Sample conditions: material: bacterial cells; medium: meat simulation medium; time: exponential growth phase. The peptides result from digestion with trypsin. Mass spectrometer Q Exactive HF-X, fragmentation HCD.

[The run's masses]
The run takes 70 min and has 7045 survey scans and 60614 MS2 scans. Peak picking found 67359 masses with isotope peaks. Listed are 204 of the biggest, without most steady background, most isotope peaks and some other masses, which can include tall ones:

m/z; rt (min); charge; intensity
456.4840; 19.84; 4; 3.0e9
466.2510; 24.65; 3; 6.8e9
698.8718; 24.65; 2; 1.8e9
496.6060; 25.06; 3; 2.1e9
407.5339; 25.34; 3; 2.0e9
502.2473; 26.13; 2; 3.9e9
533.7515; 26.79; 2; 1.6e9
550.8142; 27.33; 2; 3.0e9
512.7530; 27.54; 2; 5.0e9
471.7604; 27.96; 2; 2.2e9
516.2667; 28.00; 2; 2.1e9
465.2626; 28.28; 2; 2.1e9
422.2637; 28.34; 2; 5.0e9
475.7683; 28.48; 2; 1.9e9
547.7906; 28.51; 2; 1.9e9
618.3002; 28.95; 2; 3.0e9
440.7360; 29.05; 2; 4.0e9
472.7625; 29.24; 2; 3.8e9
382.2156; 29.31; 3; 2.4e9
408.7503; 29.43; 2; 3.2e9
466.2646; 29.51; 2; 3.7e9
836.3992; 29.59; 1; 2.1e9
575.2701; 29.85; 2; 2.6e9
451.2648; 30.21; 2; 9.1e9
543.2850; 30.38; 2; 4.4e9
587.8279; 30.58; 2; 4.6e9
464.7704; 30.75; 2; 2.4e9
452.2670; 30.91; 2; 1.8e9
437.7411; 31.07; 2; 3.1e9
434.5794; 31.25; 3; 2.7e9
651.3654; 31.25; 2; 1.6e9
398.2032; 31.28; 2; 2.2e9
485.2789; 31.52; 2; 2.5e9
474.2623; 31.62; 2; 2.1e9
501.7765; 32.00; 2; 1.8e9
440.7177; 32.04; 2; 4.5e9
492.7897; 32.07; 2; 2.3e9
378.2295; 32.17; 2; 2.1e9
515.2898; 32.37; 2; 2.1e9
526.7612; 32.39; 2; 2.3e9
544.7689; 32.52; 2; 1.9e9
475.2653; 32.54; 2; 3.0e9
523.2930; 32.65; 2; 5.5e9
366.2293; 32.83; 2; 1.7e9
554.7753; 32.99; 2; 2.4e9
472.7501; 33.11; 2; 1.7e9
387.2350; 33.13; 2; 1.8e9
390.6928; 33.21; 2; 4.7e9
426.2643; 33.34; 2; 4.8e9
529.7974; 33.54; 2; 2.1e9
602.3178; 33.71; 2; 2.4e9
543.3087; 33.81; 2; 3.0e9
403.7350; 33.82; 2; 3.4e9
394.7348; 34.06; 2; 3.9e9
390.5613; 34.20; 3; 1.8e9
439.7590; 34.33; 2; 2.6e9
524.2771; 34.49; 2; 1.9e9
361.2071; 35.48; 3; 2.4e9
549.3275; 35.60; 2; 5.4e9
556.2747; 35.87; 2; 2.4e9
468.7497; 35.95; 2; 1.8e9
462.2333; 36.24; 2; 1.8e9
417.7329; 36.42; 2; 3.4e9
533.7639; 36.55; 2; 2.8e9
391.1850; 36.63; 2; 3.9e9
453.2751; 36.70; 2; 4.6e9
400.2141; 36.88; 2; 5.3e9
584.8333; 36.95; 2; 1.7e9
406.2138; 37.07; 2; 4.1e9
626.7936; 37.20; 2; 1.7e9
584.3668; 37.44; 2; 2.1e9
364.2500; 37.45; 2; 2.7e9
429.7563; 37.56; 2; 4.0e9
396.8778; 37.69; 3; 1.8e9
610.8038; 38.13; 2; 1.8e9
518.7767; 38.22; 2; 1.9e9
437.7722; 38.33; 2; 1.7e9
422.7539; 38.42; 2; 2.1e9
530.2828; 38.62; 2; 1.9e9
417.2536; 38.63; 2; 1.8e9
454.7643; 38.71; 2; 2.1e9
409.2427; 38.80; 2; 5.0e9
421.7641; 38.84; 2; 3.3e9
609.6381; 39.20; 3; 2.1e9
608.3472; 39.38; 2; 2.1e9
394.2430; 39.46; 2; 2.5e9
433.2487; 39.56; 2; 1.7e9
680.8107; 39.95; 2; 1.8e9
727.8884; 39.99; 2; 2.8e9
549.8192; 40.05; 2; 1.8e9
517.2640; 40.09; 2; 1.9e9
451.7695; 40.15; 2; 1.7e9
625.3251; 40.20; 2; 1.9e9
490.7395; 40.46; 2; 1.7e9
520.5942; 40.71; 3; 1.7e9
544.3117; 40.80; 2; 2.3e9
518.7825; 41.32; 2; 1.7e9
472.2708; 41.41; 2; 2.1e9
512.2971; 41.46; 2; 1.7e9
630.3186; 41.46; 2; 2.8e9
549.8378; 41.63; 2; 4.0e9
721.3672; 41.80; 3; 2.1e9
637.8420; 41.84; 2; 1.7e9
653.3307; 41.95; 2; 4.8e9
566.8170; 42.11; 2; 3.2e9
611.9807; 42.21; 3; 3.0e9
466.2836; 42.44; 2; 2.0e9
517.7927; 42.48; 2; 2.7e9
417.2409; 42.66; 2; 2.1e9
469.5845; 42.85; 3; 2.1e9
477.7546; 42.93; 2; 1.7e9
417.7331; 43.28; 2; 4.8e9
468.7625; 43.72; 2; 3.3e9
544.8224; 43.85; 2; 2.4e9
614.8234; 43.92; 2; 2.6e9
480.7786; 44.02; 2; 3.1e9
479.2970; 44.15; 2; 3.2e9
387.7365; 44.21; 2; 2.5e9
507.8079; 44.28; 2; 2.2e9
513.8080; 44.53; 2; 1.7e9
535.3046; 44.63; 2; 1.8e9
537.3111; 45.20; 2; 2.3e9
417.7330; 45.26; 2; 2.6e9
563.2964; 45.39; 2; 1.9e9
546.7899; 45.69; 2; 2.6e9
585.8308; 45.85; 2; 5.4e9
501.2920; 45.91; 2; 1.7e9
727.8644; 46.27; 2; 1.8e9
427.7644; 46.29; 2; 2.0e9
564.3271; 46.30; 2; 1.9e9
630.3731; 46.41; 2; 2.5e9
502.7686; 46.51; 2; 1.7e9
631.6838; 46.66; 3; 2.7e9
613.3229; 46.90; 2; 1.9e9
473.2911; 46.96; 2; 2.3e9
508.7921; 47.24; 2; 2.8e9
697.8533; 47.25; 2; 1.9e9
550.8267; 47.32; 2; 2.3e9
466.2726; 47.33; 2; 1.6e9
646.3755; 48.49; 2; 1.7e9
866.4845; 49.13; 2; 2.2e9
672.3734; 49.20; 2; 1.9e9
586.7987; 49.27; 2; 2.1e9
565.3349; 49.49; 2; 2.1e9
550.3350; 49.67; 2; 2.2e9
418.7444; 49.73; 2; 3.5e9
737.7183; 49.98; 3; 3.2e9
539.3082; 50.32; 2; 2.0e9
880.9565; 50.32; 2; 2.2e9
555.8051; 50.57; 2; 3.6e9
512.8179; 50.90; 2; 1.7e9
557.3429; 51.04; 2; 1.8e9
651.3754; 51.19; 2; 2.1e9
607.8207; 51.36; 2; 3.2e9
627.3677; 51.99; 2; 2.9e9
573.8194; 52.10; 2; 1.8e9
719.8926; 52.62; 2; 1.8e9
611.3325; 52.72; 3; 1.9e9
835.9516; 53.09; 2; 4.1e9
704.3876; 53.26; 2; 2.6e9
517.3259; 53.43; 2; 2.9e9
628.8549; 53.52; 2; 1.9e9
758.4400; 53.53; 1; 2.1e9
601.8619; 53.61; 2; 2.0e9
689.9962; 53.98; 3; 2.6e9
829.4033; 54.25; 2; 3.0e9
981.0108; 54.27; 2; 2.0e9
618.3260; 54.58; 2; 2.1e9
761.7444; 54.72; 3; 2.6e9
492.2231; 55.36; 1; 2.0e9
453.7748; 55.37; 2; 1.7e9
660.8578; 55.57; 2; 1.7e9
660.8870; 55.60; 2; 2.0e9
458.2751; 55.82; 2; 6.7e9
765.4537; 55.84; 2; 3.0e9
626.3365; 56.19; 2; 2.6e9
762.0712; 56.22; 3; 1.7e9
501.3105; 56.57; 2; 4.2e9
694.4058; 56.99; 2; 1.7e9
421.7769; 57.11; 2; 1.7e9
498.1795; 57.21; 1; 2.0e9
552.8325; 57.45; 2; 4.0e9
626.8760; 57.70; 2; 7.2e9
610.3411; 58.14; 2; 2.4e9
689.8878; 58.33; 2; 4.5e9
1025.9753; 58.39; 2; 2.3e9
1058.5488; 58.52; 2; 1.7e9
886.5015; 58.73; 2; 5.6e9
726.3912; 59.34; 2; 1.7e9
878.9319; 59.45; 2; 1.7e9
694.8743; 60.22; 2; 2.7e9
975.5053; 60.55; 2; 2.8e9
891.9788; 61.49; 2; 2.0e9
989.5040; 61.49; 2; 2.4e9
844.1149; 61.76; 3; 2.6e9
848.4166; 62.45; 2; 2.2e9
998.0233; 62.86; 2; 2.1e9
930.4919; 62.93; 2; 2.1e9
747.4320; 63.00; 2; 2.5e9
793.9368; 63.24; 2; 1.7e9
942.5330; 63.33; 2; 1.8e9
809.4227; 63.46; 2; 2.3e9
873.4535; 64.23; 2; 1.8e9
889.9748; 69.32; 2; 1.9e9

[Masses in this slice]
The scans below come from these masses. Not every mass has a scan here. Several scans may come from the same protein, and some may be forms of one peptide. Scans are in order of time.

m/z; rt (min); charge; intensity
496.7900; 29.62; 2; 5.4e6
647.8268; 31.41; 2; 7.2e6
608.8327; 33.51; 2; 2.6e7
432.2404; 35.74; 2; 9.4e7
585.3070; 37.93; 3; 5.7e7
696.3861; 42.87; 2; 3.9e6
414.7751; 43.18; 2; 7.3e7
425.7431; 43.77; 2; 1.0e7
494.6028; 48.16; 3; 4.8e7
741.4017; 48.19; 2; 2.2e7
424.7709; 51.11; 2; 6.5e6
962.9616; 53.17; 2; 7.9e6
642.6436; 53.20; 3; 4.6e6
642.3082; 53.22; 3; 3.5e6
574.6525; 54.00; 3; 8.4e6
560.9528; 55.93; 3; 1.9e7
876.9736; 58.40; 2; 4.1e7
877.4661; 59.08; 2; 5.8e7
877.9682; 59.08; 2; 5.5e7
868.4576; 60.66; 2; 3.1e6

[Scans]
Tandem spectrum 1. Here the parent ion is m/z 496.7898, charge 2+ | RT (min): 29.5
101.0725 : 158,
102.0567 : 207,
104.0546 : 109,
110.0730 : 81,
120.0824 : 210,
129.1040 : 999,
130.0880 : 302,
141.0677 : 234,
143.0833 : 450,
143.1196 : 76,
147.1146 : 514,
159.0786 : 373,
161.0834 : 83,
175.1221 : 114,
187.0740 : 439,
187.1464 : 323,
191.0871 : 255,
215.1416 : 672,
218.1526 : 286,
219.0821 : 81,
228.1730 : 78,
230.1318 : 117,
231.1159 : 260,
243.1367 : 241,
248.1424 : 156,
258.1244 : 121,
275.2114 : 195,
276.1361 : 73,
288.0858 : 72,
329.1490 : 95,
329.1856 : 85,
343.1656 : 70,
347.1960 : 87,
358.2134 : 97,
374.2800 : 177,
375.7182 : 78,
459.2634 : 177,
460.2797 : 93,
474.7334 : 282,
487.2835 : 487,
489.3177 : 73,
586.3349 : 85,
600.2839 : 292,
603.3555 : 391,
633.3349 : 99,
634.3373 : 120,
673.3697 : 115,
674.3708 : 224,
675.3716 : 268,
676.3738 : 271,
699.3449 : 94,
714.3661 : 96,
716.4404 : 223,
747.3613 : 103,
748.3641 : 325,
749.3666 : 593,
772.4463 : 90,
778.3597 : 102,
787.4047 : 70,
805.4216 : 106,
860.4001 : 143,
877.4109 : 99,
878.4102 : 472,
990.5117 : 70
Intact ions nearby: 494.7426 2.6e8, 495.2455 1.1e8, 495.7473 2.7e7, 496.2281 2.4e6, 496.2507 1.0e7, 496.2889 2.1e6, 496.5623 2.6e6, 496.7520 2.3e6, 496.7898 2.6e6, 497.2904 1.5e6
Candidate sequences:
1. QFINDVKK selected as M+1 99%
Source protein: Foldase protein PrsA (prsA, A0A9Q3XSH7)
Marked peaks:
* 147.1146 = y1
* 275.2114 = y2
* 374.2800 = y3
* 603.3555 = y5
* 716.4404 = y6
* 276.1361 = b2
* 129.1040 = y1-H2O
* 130.0880 = y1-NH3
* 586.3349 = y5-NH3
* 258.1244 = b2-H2O
* 600.2839 = b5-H2O
* 699.3449 = b6-H2O
* 101.0725 = a1
* 248.1424 = a2
* 487.2835 = precursor-H2O²⁺
* 329.1490 = internal NDV
* 343.1656 = internal IND
* 120.0824 = immonium F

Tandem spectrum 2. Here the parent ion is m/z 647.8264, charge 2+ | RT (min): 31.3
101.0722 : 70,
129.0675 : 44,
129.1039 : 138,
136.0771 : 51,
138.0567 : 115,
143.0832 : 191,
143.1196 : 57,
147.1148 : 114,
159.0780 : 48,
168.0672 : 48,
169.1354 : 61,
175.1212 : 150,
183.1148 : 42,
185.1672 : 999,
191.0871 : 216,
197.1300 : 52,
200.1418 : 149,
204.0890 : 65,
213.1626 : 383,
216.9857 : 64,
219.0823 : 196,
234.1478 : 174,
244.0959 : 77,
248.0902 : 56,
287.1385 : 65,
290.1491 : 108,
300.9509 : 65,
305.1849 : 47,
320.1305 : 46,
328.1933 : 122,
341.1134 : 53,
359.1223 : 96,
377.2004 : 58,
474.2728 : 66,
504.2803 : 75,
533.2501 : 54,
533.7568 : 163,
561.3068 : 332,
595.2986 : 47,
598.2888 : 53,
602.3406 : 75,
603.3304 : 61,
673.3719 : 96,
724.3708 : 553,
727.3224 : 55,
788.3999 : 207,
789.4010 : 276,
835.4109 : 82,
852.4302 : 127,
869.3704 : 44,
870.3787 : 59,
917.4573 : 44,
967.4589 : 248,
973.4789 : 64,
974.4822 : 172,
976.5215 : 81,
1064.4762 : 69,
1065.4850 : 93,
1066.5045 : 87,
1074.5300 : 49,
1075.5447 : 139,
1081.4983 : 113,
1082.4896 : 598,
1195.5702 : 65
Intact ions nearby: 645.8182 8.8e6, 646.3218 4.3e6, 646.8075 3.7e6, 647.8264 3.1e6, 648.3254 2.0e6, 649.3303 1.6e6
Candidate sequences:
1. VLDN[Deamidated]QYGGNVSK 99%
Source protein: Foldase protein PrsA (prsA, A0A9Q3XSH7)
Marked peaks:
* 147.1148 = y1
* 234.1478 = y2
* 504.2803 = y5
* 561.3068 = y6
* 724.3708 = y7
* 852.4302 = y8
* 967.4589 = y9
* 1082.4896 = y10
* 1195.5702 = y11
* 598.2888 = y11²⁺
* 213.1626 = b2
* 328.1933 = b3
* 129.1039 = y1-H2O
* 835.4109 = y8-NH3
* 1064.4762 = y10-H2O
* 185.1672 = a2
* 244.0959 = internal N[Deamidated]Q
* 359.1223 = internal DN[Deamidated]Q
* 101.0722 = immonium Q
* 136.0771 = immonium Y

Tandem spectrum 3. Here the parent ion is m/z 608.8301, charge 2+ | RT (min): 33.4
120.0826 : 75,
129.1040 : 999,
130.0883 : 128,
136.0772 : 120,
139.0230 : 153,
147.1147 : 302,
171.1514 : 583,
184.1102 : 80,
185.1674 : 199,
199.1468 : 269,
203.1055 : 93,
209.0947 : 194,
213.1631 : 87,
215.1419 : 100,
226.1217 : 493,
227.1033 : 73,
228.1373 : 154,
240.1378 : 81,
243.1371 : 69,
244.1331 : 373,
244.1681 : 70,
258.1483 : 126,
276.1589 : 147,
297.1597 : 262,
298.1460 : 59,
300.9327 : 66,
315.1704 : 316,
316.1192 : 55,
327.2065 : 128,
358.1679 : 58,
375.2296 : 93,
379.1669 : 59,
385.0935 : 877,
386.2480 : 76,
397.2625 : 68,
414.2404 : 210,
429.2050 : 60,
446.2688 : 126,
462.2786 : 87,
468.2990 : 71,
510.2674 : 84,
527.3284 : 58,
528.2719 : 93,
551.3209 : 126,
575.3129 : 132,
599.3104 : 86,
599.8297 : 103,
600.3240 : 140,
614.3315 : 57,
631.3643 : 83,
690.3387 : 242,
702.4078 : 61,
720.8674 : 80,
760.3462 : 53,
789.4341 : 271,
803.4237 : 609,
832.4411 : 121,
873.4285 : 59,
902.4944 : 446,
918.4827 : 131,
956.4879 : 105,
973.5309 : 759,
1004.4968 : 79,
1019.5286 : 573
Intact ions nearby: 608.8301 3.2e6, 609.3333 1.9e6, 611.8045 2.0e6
Candidate sequences:
1. DKAVLDEAVEK 99%
Source protein: Phosphate transport ATP-binding protein PstB (TC 3.A.1.7.1) (C122C_0464, A0ABM9V2G9)
Marked peaks:
* 147.1147 = y1
* 276.1589 = y2
* 375.2296 = y3
* 446.2688 = y4
* 575.3129 = y5
* 690.3387 = y6
* 803.4237 = y7
* 902.4944 = y8
* 973.5309 = y9
* 551.3209 = y10²⁺
* 244.1331 = b2
* 315.1704 = b3
* 414.2404 = b4
* 527.3284 = b5
* 129.1040 = y1-H2O
* 130.0883 = y1-NH3
* 258.1483 = y2-H2O
* 226.1217 = b2-H2O
* 227.1033 = b2-NH3
* 297.1597 = b3-H2O
* 298.1460 = b3-NH3
* 386.2480 = a4
* 599.8297 = precursor-H2O²⁺
* 600.3240 = precursor-NH3²⁺
* 185.1674 = internal VL-CO
* 213.1631 = internal VL
* 316.1192 = internal DEA
* 358.1679 = internal LDE
* 429.2050 = internal LDEA

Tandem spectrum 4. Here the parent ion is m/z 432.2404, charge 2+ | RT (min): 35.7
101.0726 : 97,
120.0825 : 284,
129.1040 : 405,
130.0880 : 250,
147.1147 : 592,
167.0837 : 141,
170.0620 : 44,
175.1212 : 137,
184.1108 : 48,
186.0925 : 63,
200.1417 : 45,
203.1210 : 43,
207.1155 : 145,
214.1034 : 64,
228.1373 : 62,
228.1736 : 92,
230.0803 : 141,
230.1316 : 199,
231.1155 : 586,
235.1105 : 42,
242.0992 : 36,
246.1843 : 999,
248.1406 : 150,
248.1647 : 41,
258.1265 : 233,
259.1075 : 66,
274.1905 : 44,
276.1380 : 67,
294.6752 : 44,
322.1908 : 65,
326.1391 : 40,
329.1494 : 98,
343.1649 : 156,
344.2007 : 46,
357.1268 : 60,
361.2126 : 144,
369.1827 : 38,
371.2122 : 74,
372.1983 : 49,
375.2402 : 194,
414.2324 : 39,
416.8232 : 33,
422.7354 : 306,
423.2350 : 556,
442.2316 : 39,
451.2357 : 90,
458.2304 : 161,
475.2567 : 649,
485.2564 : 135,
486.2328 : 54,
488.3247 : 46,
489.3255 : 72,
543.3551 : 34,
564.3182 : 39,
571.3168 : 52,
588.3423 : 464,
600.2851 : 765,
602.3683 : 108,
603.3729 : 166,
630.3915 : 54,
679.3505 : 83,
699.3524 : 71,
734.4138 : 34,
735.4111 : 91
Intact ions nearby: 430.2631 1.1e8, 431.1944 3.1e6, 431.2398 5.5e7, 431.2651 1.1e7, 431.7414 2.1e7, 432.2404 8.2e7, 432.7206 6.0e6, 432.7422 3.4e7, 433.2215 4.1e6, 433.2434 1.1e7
Candidate sequences:
1. QFINDVK 99%
Source protein: Foldase protein PrsA (prsA, A0A9Q3XSH7)
Marked peaks:
* 147.1147 = y1
* 246.1843 = y2
* 361.2126 = y3
* 475.2567 = y4
* 588.3423 = y5
* 294.6752 = y5²⁺
* 735.4111 = y6
* 276.1380 = b2
* 129.1040 = y1-H2O
* 130.0880 = y1-NH3
* 228.1736 = y2-H2O
* 458.2304 = y4-NH3
* 571.3168 = y5-NH3
* 258.1265 = b2-H2O
* 259.1075 = b2-NH3
* 371.2122 = b3-H2O
* 372.1983 = b3-NH3
* 485.2564 = b4-H2O
* 600.2851 = b5-H2O
* 699.3524 = b6-H2O
* 101.0726 = a1
* 248.1406 = a2
* 423.2350 = precursor-H2O²⁺
* 200.1417 = internal IN-CO
* 228.1373 = internal IN
* 230.0803 = internal ND
* 329.1494 = internal NDV
* 343.1649 = internal IND
* 442.2316 = internal INDV
* 120.0825 = immonium F

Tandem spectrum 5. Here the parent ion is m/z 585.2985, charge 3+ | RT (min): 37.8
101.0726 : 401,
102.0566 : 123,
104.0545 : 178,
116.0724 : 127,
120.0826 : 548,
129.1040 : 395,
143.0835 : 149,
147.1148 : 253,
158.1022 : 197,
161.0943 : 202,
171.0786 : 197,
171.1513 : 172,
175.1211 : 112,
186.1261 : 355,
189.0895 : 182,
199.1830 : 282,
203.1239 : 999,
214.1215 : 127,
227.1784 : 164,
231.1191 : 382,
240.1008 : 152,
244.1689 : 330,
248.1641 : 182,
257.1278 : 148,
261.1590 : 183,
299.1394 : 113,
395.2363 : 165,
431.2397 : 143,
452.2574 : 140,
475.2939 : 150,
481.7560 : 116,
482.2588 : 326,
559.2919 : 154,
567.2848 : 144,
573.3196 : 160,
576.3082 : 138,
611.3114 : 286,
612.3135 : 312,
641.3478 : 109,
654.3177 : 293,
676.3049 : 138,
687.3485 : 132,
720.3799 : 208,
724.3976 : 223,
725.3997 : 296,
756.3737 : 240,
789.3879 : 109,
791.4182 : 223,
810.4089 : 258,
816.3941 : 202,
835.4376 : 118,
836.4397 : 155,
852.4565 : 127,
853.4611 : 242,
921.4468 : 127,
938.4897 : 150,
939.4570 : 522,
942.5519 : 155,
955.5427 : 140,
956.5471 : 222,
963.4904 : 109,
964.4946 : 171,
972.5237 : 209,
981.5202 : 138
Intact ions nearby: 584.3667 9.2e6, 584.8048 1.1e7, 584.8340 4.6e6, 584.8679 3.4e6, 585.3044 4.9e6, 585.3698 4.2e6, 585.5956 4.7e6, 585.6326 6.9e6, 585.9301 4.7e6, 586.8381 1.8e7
Candidate sequences:
1. KSSAGQQEFANMTINK 99%
Source protein: Foldase protein PrsA (prsA, A0A9Q3XSH7)
Marked peaks:
* 147.1148 = y1
* 261.1590 = y2
* 475.2939 = y4
* 720.3799 = y6
* 791.4182 = y7
* 938.4897 = y8
* 559.2919 = b6
* 687.3485 = b7
* 816.3941 = b8
* 129.1040 = y1-H2O
* 143.0835 = b3-H2O²⁺
* 101.0726 = immonium Q
* 102.0566 = immonium E
* 104.0545 = immonium M
* 120.0826 = immonium F
Further peaks fit a co-eluting peptide: STQQITDFTK/2 at m/z 584.80, with b2 189.0895, y2 248.1641, y3 395.2363, y5 611.3114, y6 724.3976, y7 852.4565, b8 921.4468

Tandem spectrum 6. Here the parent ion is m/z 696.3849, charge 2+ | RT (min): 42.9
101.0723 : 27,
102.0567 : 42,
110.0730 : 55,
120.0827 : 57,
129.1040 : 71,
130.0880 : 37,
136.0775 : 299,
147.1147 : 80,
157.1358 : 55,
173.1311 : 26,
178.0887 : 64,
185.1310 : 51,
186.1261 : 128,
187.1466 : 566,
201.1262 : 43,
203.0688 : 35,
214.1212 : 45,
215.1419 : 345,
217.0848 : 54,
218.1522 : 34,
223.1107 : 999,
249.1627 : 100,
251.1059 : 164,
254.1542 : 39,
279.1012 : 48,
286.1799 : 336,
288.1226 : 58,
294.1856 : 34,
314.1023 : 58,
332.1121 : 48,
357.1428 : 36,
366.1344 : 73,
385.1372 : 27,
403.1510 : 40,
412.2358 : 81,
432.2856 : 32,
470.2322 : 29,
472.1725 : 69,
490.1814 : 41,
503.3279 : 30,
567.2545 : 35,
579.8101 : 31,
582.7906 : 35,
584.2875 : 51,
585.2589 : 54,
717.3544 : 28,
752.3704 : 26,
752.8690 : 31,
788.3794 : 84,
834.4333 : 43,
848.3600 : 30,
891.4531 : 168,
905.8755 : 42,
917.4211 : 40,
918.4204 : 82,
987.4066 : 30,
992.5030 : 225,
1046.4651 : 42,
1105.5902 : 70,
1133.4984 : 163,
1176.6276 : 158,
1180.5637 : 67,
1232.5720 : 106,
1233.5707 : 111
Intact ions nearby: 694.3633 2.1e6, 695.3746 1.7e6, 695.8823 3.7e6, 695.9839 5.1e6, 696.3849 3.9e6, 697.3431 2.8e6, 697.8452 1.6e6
Candidate sequences:
1. TIALTGSEDATLAK selected as M+1 99%
Source protein: Arabinose 5-phosphate isomerase (C122C_1178, A0A9Q3SYP3)
Marked peaks:
* 147.1147 = y1
* 218.1522 = y2
* 432.2856 = y4
* 503.3279 = y5
* 834.4333 = y8
* 891.4531 = y9
* 992.5030 = y10
* 1105.5902 = y11
* 1176.6276 = y12
* 215.1419 = b2
* 286.1799 = b3
* 129.1040 = y1-H2O
* 130.0880 = y1-NH3
* 201.1262 = y2-NH3
* 579.8101 = y12-H2O²⁺
* 187.1466 = a2
* 288.1226 = internal DAT
* 314.1023 = internal SED-H2O
* 332.1121 = internal SED
* 403.1510 = internal SEDA
* 102.0567 = immonium E

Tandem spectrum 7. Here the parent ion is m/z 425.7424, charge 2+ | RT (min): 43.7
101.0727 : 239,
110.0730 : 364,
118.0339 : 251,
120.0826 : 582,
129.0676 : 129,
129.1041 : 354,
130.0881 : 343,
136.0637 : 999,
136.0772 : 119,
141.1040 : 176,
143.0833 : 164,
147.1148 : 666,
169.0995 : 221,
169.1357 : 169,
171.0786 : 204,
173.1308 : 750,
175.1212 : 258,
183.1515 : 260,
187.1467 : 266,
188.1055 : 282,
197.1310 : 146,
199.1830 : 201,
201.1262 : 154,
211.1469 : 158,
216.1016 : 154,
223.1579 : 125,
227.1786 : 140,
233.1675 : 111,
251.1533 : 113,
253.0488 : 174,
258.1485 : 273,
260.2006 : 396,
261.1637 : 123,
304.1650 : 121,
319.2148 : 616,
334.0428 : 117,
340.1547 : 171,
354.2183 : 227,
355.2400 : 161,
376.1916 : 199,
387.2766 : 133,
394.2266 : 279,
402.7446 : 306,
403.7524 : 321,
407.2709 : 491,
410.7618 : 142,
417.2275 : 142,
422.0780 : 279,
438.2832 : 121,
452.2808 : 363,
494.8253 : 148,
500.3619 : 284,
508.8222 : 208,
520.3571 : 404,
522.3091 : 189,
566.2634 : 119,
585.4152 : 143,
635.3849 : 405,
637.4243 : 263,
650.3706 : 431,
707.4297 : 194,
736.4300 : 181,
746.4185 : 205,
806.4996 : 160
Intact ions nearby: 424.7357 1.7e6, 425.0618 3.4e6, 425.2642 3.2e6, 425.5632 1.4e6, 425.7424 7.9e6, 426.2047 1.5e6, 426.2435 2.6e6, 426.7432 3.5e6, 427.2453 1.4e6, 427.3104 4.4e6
Candidate sequences:
1. NTDIFLK 99%
Source protein: Arabinose 5-phosphate isomerase (C122C_1178, A0A9Q3SYP3)
Marked peaks:
* 147.1148 = y1
* 260.2006 = y2
* 407.2709 = y3
* 520.3571 = y4
* 635.3849 = y5
* 736.4300 = y6
* 216.1016 = b2
* 129.1041 = y1-H2O
* 130.0881 = y1-NH3
* 188.1055 = a2
* 417.2275 = precursor-NH3²⁺
* 376.1916 = internal DIF
* 120.0826 = immonium F

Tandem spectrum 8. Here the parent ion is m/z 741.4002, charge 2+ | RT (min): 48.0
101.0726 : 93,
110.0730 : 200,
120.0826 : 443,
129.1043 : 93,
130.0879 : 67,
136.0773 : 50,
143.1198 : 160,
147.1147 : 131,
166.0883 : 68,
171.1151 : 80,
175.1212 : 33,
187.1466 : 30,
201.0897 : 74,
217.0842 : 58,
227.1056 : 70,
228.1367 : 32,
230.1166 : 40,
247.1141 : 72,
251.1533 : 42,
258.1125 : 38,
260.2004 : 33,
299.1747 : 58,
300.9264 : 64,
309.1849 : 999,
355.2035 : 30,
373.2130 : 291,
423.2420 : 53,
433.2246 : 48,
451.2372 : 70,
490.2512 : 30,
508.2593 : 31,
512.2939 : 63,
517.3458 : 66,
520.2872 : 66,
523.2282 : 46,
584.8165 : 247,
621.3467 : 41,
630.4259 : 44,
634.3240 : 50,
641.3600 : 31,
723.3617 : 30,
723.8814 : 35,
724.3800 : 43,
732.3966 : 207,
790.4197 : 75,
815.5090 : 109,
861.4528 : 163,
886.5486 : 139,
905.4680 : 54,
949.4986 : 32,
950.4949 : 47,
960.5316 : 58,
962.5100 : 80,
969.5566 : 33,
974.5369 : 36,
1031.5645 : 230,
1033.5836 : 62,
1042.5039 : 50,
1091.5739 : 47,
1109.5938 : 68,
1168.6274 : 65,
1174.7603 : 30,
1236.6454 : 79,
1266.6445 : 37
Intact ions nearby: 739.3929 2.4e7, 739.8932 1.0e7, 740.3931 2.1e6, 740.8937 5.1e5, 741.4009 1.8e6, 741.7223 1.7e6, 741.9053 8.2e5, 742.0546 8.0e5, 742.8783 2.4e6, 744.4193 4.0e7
Candidate sequences:
1. EALHGINLNFPEK 99%
Source protein: Phosphate transport ATP-binding protein PstB (TC 3.A.1.7.1) (C122C_0464, A0ABM9V2G9)
Marked peaks:
* 147.1147 = y1
* 373.2130 = y3
* 520.2872 = y4
* 634.3240 = y5
* 861.4528 = y7
* 974.5369 = y8
* 1031.5645 = y9
* 1168.6274 = y10
* 584.8165 = y10²⁺
* 641.3600 = y11²⁺
* 201.0897 = b2
* 451.2372 = b4
* 508.2593 = b5
* 621.3467 = b6
* 962.5100 = b9
* 1109.5938 = b10
* 129.1043 = y1-H2O
* 130.0879 = y1-NH3
* 355.2035 = y3-H2O
* 433.2246 = b4-H2O
* 490.2512 = b5-H2O
* 1091.5739 = b10-H2O
* 423.2420 = a4
* 732.3966 = precursor-H2O²⁺
* 143.1198 = internal GI-CO
* 171.1151 = internal GI
* 227.1056 = internal PE
* 228.1367 = internal IN
* 251.1533 = internal LH
* 110.0730 = immonium H
* 120.0826 = immonium F

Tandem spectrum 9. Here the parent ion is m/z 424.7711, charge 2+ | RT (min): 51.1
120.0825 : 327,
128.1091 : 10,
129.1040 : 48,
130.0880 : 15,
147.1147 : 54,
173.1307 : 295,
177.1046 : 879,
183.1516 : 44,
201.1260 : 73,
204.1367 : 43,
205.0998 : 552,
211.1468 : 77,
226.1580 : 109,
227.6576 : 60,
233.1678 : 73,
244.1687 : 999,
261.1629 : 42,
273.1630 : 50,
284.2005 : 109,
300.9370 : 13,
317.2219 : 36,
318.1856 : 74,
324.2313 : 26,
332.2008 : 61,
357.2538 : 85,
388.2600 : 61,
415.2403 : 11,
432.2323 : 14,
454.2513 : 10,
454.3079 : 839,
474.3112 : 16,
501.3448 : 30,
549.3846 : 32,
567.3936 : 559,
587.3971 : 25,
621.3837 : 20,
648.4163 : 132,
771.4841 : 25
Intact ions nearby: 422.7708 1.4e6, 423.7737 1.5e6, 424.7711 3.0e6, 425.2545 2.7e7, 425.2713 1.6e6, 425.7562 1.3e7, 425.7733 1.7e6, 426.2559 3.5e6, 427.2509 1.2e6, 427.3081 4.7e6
Candidate sequences:
1. SIFIAIGK 99%
Source protein: Arabinose 5-phosphate isomerase (C122C_1178, A0A9Q3SYP3)
Marked peaks:
* 147.1147 = y1
* 204.1367 = y2
* 317.2219 = y3
* 388.2600 = y4
* 501.3448 = y5
* 648.4163 = y6
* 201.1260 = b2
* 129.1040 = y1-H2O
* 130.0880 = y1-NH3
* 173.1307 = a2
* 120.0825 = immonium F

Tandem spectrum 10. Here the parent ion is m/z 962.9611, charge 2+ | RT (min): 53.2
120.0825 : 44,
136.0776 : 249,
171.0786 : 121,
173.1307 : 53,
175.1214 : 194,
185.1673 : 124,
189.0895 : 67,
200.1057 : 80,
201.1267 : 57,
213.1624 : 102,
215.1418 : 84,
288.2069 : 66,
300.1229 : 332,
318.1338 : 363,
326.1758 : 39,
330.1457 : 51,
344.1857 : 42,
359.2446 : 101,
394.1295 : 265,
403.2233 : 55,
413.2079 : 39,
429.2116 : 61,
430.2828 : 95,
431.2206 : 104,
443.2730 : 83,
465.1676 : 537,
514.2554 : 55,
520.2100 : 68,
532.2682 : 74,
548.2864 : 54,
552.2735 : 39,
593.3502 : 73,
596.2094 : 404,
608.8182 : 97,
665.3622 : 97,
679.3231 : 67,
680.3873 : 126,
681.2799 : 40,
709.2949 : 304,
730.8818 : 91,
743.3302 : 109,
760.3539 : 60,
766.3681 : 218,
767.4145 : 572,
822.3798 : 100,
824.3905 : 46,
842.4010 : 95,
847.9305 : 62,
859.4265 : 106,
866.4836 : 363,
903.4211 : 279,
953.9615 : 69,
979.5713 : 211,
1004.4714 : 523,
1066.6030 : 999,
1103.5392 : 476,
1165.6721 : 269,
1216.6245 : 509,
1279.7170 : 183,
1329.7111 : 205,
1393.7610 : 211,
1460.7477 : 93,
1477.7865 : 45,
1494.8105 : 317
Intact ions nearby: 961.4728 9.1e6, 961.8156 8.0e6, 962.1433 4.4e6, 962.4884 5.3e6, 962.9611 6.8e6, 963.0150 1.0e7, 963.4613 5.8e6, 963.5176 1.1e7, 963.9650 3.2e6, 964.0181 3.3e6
Candidate sequences:
1. DDYAMIIVTHSMSQASR 99%
Source protein: Phosphate transport ATP-binding protein PstB (TC 3.A.1.7.1) (C122C_0464, A0ABM9V2G9)
Marked peaks:
* 175.1214 = y1
* 548.2864 = y5
* 679.3231 = y6
* 766.3681 = y7
* 903.4211 = y8
* 1004.4714 = y9
* 1103.5392 = y10
* 552.2735 = y10²⁺
* 1216.6245 = y11
* 608.8182 = y11²⁺
* 1329.7111 = y12
* 665.3622 = y12²⁺
* 1460.7477 = y13
* 730.8818 = y13²⁺
* 847.9305 = y15²⁺
* 394.1295 = b3
* 465.1676 = b4
* 596.2094 = b5
* 709.2949 = b6
* 822.3798 = b7
* 953.9615 = precursor-H2O²⁺
* 173.1307 = internal VT-CO
* 185.1673 = internal IV-CO
* 200.1057 = internal QA
* 201.1267 = internal VT
* 213.1624 = internal IV
* 136.0776 = immonium Y
Further peaks fit a co-eluting peptide: STEITNNVSLVSSYAAIR/2 at m/z 963.02, with b2 189.0895, y2 288.2069, b3 318.1338, y3 359.2446, y4 430.2828, b4 431.2206, b5 532.2682, y5 593.3502, b7 760.3539, y7 767.4145, b8 859.4265, y8 866.4836, y9 979.5713, y10 1066.6030, y11 1165.6721, y12 1279.7170, y13 1393.7610, y14 1494.8105

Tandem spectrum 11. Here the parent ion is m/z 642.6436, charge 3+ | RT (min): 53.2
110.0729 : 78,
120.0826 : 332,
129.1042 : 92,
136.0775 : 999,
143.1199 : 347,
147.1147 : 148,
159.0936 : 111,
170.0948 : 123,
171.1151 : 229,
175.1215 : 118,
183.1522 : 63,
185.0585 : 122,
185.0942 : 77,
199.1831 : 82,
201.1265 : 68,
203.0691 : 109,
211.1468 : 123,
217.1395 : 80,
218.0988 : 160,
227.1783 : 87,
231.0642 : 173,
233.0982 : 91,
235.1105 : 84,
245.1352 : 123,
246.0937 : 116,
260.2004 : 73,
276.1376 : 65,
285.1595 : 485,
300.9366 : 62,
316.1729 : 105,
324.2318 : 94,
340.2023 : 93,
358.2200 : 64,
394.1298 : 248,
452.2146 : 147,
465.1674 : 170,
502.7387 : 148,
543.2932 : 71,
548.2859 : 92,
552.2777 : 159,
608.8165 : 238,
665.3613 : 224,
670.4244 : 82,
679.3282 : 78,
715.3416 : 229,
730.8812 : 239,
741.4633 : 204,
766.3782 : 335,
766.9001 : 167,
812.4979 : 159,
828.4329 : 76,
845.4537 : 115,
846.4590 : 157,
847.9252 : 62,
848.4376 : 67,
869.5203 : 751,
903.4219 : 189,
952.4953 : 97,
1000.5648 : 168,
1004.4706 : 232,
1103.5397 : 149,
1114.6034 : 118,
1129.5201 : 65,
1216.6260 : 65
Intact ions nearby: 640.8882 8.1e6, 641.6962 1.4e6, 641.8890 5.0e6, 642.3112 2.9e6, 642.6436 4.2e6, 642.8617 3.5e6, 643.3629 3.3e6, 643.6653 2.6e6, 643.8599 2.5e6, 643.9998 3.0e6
Candidate sequences:
1. DDYAMIIVTHSMSQASR selected as M+1 99%
Source protein: Phosphate transport ATP-binding protein PstB (TC 3.A.1.7.1) (C122C_0464, A0ABM9V2G9)
Marked peaks:
* 175.1215 = y1
* 548.2859 = y5
* 679.3282 = y6
* 903.4219 = y8
* 452.2146 = y8²⁺
* 1004.4706 = y9
* 502.7387 = y9²⁺
* 1103.5397 = y10
* 552.2777 = y10²⁺
* 1216.6260 = y11
* 608.8165 = y11²⁺
* 665.3613 = y12²⁺
* 730.8812 = y13²⁺
* 847.9252 = y15²⁺
* 231.0642 = b2
* 394.1298 = b3
* 465.1674 = b4
* 203.0691 = a2
* 199.1831 = internal II-CO
* 201.1265 = internal VT
* 217.1395 = internal MI-CO
* 227.1783 = internal II
* 235.1105 = internal YA
* 245.1352 = internal MI
* 316.1729 = internal AMI
* 358.2200 = internal MII
* 110.0729 = immonium H
* 136.0775 = immonium Y

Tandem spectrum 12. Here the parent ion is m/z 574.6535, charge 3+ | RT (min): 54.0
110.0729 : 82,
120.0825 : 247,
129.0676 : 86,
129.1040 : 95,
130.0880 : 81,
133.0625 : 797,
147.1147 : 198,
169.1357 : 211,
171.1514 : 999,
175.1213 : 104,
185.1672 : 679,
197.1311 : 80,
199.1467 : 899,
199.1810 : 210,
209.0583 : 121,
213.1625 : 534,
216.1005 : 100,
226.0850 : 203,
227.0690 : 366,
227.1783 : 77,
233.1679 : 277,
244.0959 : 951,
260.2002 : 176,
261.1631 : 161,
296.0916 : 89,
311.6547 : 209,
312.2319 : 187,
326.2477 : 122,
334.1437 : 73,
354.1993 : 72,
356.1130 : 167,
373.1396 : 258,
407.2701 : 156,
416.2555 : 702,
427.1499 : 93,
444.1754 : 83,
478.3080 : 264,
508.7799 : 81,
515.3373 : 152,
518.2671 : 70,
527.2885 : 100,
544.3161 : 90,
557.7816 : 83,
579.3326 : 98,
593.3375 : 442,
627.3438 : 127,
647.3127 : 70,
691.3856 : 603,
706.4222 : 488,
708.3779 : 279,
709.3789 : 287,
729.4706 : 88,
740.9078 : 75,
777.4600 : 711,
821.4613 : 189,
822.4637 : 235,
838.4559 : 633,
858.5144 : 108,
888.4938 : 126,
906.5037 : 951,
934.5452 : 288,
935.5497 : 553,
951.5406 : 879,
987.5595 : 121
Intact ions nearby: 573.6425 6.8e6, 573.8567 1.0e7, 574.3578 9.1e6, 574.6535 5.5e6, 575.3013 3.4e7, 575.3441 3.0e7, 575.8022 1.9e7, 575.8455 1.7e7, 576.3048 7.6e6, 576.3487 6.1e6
Candidate sequences:
1. PVSSHNIEETLLNLR 80%
Source protein: Phosphate transport ATP-binding protein PstB (TC 3.A.1.7.1) (C122C_0464, A0ABM9V2G9), if the peptide is right
Marked peaks:
* 175.1213 = y1
* 515.3373 = y4
* 729.4706 = y6
* 858.5144 = y7
* 987.5595 = y8
* 197.1311 = b2
* 311.6547 = b6²⁺
* 169.1357 = a2
* 110.0729 = immonium H

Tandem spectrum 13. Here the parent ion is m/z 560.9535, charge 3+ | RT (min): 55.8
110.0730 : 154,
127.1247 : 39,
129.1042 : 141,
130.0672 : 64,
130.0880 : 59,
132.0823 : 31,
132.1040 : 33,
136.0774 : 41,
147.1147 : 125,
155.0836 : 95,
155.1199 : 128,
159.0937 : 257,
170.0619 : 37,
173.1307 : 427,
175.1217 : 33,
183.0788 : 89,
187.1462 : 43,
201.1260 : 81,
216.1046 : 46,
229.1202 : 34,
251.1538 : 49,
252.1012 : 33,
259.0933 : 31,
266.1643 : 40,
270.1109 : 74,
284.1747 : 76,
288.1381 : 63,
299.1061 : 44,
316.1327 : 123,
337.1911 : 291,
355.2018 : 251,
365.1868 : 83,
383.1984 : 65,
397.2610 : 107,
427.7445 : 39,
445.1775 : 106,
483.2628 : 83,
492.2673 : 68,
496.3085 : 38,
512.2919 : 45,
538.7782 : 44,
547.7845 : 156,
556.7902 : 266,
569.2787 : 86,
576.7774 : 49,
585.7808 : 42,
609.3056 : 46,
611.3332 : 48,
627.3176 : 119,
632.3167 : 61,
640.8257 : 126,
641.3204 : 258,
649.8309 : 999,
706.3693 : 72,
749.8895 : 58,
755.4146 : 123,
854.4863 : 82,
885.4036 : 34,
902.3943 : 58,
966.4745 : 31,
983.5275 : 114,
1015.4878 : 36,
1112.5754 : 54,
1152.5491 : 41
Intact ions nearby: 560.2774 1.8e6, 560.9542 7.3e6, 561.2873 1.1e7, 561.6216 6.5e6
Candidate sequences:
1. [Gln->pyro-Glu]-QASIWEEVKDDLHK 99%
Source protein: Phosphate transport ATP-binding protein PstB (TC 3.A.1.7.1) (C122C_0464, A0ABM9V2G9)
Marked peaks:
* 147.1147 = y1
* 284.1747 = y2
* 397.2610 = y3
* 512.2919 = y4
* 627.3176 = y5
* 755.4146 = y6
* 854.4863 = y7
* 427.7445 = y7²⁺
* 983.5275 = y8
* 492.2673 = y8²⁺
* 1112.5754 = y9
* 556.7902 = y9²⁺
* 649.8309 = y10²⁺
* 706.3693 = y11²⁺
* 749.8895 = y12²⁺
* 183.0788 = b2
* 270.1109 = b3
* 383.1984 = b4
* 569.2787 = b5
* 129.1042 = y1-H2O
* 130.0880 = y1-NH3
* 266.1643 = y2-H2O
* 609.3056 = y5-H2O
* 483.2628 = y8-H2O²⁺
* 547.7845 = y9-H2O²⁺
* 640.8257 = y10-H2O²⁺
* 641.3204 = y10-NH3²⁺
* 252.1012 = b3-H2O
* 365.1868 = b4-H2O
* 576.7774 = b10-NH3²⁺
* 155.0836 = a2
* 355.2018 = a4
* 173.1307 = internal SI-CO
* 201.1260 = internal SI
* 229.1202 = internal EV
* 251.1538 = internal LH
* 259.0933 = internal EE
* 288.1381 = internal WE-CO
* 316.1327 = internal WE
* 445.1775 = internal WEE
* 110.0730 = immonium H
* 159.0937 = immonium W

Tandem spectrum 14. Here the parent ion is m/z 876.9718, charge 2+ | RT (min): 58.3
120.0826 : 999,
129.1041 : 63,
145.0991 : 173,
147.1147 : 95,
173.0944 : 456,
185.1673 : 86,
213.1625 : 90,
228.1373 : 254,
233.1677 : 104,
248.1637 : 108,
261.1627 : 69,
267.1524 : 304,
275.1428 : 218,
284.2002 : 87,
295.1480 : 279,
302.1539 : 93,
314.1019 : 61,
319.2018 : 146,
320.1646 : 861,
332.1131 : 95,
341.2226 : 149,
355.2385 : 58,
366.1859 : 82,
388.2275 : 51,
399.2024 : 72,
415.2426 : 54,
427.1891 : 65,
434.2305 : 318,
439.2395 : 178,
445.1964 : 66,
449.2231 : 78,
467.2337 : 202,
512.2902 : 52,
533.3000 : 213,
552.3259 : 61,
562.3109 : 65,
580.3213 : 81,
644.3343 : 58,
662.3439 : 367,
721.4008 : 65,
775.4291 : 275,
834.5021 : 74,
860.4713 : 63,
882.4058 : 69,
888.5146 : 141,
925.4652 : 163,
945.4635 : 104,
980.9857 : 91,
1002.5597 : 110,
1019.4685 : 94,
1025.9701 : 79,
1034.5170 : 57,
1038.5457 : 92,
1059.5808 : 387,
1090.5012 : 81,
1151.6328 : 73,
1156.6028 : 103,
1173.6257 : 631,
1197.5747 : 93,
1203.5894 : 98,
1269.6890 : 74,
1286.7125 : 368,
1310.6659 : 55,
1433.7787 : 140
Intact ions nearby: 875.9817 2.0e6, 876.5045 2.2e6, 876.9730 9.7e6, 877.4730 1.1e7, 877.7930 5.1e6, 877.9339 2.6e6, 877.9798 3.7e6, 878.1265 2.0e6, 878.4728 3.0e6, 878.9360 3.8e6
Candidate sequences:
1. TAFFLNGNLIEVDATK 99%
Source protein: Phosphate transport ATP-binding protein PstB (TC 3.A.1.7.1) (C122C_0464, A0ABM9V2G9)
Marked peaks:
* 147.1147 = y1
* 248.1637 = y2
* 319.2018 = y3
* 434.2305 = y4
* 533.3000 = y5
* 662.3439 = y6
* 775.4291 = y7
* 888.5146 = y8
* 1002.5597 = y9
* 1059.5808 = y10
* 1173.6257 = y11
* 1286.7125 = y12
* 1433.7787 = y13
* 173.0944 = b2
* 320.1646 = b3
* 467.2337 = b4
* 580.3213 = b5
* 129.1041 = y1-H2O
* 644.3343 = y6-H2O
* 1156.6028 = y11-NH3
* 1269.6890 = y12-NH3
* 302.1539 = b3-H2O
* 449.2231 = b4-H2O
* 562.3109 = b5-H2O
* 145.0991 = a2
* 439.2395 = a4
* 552.3259 = a5
* 228.1373 = internal LN
* 233.1677 = internal FL-CO
* 261.1627 = internal FL
* 267.1524 = internal FF-CO
* 295.1480 = internal FF
* 341.2226 = internal NLI
* 366.1859 = internal AFF
* 399.2024 = internal LNGN
* 120.0826 = immonium F
Further peaks fit a co-eluting peptide: IVAAMALAGSENSLVLAHAAYDETGR/3 at m/z 877.46, with b2 213.1625, b3 284.2002, b4 355.2385, y8 882.4058, y9 1019.4685, y10 1090.5012, y11 1203.5894

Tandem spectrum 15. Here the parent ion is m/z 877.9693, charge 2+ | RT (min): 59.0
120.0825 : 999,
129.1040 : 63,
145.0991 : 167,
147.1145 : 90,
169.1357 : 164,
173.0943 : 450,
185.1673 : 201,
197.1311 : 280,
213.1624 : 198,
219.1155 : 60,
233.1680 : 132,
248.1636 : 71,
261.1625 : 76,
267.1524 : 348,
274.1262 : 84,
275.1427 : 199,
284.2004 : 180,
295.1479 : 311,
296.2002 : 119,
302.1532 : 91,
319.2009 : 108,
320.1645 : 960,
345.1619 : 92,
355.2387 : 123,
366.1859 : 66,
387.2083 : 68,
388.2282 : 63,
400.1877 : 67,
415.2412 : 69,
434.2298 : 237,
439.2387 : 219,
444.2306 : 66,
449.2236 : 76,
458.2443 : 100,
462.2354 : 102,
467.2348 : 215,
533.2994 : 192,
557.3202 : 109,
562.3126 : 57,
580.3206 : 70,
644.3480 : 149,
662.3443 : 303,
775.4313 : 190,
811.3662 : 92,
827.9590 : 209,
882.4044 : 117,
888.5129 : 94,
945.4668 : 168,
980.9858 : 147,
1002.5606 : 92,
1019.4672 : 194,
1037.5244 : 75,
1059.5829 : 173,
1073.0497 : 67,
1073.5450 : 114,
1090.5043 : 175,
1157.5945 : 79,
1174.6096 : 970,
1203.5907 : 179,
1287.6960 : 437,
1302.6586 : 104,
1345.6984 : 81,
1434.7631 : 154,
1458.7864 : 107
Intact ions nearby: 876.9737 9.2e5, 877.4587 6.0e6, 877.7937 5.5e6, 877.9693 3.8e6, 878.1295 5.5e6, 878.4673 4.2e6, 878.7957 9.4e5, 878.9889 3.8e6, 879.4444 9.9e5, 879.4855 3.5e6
Candidate sequences:
1. TAFFLNGDLIEVDATK selected as M+1 99%
Source protein: Phosphate transport ATP-binding protein PstB (TC 3.A.1.7.1) (C122C_0464, A0ABM9V2G9) (or a close relative)
Marked peaks:
* 147.1145 = y1
* 248.1636 = y2
* 319.2009 = y3
* 434.2298 = y4
* 533.2994 = y5
* 662.3443 = y6
* 775.4313 = y7
* 888.5129 = y8
* 1174.6096 = y11
* 1287.6960 = y12
* 644.3480 = y12²⁺
* 1434.7631 = y13
* 173.0943 = b2
* 320.1645 = b3
* 467.2348 = b4
* 580.3206 = b5
* 129.1040 = y1-H2O
* 302.1532 = b3-H2O
* 449.2236 = b4-H2O
* 562.3126 = b5-H2O
* 145.0991 = a2
* 439.2387 = a4
* 219.1155 = internal AF
* 233.1680 = internal FL-CO
* 261.1625 = internal FL
* 267.1524 = internal FF-CO
* 295.1479 = internal FF
* 366.1859 = internal AFF
* 400.1877 = internal LNGD
* 120.0825 = immonium F

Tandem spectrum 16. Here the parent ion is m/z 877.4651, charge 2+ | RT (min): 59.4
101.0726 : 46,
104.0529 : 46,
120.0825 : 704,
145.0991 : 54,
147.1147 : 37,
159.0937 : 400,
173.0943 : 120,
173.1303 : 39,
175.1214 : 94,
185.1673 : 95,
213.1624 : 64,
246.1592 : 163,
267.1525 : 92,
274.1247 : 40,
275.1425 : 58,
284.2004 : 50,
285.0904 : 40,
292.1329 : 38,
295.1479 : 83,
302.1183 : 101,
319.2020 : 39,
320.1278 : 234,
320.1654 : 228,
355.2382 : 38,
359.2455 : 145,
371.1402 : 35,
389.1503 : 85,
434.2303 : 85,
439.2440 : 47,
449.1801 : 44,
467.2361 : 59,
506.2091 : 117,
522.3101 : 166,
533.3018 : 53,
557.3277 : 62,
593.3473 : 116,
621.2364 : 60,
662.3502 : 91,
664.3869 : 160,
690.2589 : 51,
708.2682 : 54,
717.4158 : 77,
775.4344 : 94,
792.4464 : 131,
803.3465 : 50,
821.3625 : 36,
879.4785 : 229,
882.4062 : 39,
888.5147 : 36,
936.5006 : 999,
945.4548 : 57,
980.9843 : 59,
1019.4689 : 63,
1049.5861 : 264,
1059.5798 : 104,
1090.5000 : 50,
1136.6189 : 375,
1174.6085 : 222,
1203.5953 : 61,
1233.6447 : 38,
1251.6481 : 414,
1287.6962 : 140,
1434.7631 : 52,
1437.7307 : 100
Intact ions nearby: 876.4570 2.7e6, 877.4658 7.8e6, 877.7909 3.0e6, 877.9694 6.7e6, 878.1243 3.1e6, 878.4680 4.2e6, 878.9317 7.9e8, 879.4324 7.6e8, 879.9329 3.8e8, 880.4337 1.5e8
Candidate sequences:
1. TAFFLNGDLIEVDATK 99%
Source protein: Phosphate transport ATP-binding protein PstB (TC 3.A.1.7.1) (C122C_0464, A0ABM9V2G9) (or a close relative)
Marked peaks:
* 147.1147 = y1
* 319.2020 = y3
* 434.2303 = y4
* 533.3018 = y5
* 662.3502 = y6
* 775.4344 = y7
* 888.5147 = y8
* 1174.6085 = y11
* 1287.6962 = y12
* 1434.7631 = y13
* 173.0943 = b2
* 320.1654 = b3
* 467.2361 = b4
* 145.0991 = a2
* 120.0825 = immonium F
Further peaks fit a co-eluting peptide: IVAAMALAGSENSLVLAHAAYDETGR/3 at m/z 877.46, with y1 175.1214, b2 213.1624, b3 284.2004, b4 355.2382, y8 882.4062, y9 1019.4689, y10 1090.5000, y11 1203.5953

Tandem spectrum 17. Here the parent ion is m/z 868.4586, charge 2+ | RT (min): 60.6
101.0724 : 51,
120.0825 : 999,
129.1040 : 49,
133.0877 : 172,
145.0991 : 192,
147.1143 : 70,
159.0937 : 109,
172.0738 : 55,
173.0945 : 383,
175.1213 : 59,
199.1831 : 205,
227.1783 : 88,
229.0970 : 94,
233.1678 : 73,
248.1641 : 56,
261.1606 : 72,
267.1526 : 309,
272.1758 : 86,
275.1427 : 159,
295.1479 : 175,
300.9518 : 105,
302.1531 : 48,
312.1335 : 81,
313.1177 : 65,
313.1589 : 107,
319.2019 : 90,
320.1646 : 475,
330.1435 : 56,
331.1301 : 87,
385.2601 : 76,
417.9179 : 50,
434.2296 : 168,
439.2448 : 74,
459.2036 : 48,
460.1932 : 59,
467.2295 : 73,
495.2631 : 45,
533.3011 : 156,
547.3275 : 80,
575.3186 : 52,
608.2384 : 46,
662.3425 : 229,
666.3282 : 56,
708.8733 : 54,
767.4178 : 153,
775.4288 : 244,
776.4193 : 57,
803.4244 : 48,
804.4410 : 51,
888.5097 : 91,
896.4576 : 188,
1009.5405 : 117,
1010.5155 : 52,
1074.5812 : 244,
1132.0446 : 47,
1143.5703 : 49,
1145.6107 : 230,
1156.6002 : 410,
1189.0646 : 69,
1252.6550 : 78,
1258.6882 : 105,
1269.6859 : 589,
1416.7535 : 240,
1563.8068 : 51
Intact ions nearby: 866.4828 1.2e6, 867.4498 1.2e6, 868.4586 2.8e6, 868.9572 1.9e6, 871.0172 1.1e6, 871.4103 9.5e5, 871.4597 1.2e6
Against scan 16, the neutral mass is about 18.01 Da lighter. Recurring here: that scan's b4, y1, y3, y4, y5, y6, y7 and y8. Moved by the same mass: scan 16's y11 to 1156.6002, y12 to 1269.6859, y13 to 1416.7535.
Candidate sequences:
1. TAFFLNGD[Dehydrated]LIEVDATK 85%
Source protein: Phosphate transport ATP-binding protein PstB (TC 3.A.1.7.1) (C122C_0464, A0ABM9V2G9) (or a close relative)
Marked peaks:
* 147.1143 = y1
* 248.1641 = y2
* 319.2019 = y3
* 434.2296 = y4
* 533.3011 = y5
* 662.3425 = y6
* 775.4288 = y7
* 888.5097 = y8
* 1156.6002 = y11
* 1269.6859 = y12
* 1416.7535 = y13
* 708.8733 = y13²⁺
* 1563.8068 = y14
* 173.0945 = b2
* 320.1646 = b3
* 467.2295 = b4
* 1074.5812 = b10
* 129.1040 = y1-H2O
* 1252.6550 = y12-NH3
* 302.1531 = b3-H2O
* 145.0991 = a2
* 172.0738 = internal NG
* 199.1831 = internal LI-CO
* 227.1783 = internal LI
* 233.1678 = internal FL-CO
* 261.1606 = internal FL
* 267.1526 = internal FF-CO
* 295.1479 = internal FF
* 120.0825 = immonium F

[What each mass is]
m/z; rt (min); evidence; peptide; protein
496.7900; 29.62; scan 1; QFINDVKK selected as M+1; prsA
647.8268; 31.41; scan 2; VLDN[Deamidated]QYGGNVSK; prsA
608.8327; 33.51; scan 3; DKAVLDEAVEK; Phosphate transport ATP-binding protein PstB (TC 3.A.1.7.1) (A0ABM9V2G9)
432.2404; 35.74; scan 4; QFINDVK; prsA
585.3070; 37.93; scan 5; KSSAGQQEFANMTINK; prsA
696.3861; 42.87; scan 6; TIALTGSEDATLAK selected as M+1; Arabinose 5-phosphate isomerase (A0A9Q3SYP3)
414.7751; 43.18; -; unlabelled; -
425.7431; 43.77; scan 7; NTDIFLK; Arabinose 5-phosphate isomerase (A0A9Q3SYP3)
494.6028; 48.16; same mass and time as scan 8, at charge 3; EALHGINLNFPEK; Phosphate transport ATP-binding protein PstB (TC 3.A.1.7.1) (A0ABM9V2G9)
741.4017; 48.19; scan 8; EALHGINLNFPEK; Phosphate transport ATP-binding protein PstB (TC 3.A.1.7.1) (A0ABM9V2G9)
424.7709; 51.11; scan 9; SIFIAIGK; Arabinose 5-phosphate isomerase (A0A9Q3SYP3)
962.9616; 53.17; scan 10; DDYAMIIVTHSMSQASR; Phosphate transport ATP-binding protein PstB (TC 3.A.1.7.1) (A0ABM9V2G9)
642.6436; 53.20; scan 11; DDYAMIIVTHSMSQASR selected as M+1; Phosphate transport ATP-binding protein PstB (TC 3.A.1.7.1) (A0ABM9V2G9)
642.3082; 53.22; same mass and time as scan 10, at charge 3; DDYAMIIVTHSMSQASR; Phosphate transport ATP-binding protein PstB (TC 3.A.1.7.1) (A0ABM9V2G9)
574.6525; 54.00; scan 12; PVSSHNIEETLLNLR (uncertain); Phosphate transport ATP-binding protein PstB (TC 3.A.1.7.1) (A0ABM9V2G9), if the peptide is right
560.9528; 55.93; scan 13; [Gln->pyro-Glu]-QASIWEEVKDDLHK; Phosphate transport ATP-binding protein PstB (TC 3.A.1.7.1) (A0ABM9V2G9)
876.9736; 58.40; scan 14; TAFFLNGNLIEVDATK; Phosphate transport ATP-binding protein PstB (TC 3.A.1.7.1) (A0ABM9V2G9)
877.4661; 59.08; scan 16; TAFFLNGDLIEVDATK; Phosphate transport ATP-binding protein PstB (TC 3.A.1.7.1) (A0ABM9V2G9) (or a close relative)
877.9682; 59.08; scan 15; TAFFLNGDLIEVDATK selected as M+1; Phosphate transport ATP-binding protein PstB (TC 3.A.1.7.1) (A0ABM9V2G9) (or a close relative)
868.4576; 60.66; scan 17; TAFFLNGD[Dehydrated]LIEVDATK; Phosphate transport ATP-binding protein PstB (TC 3.A.1.7.1) (A0ABM9V2G9) (or a close relative)

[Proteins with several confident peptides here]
- Scans 1, 2, 4 and 5: 4 peptides of Foldase protein PrsA (prsA, A0A9Q3XSH7). These scans cover residues 40-74 of its 302 residues.
- Scans 3, 8, 10, 11, 13, 14, 15, 16 and 17: 6 peptides of Phosphate transport ATP-binding protein PstB (TC 3.A.1.7.1) (C122C_0464, A0ABM9V2G9). These scans cover residues 23-35, 121-131, 135-148, 200-216 and 221-236 of its 256 residues. 1 of the peptides could also come from a close relative. Scan 12 may belong here too.
- Scans 6, 7 and 9: 3 peptides of Arabinose 5-phosphate isomerase (C122C_1178, A0A9Q3SYP3). These scans cover residues 44-51 and 121-141 of its 318 residues.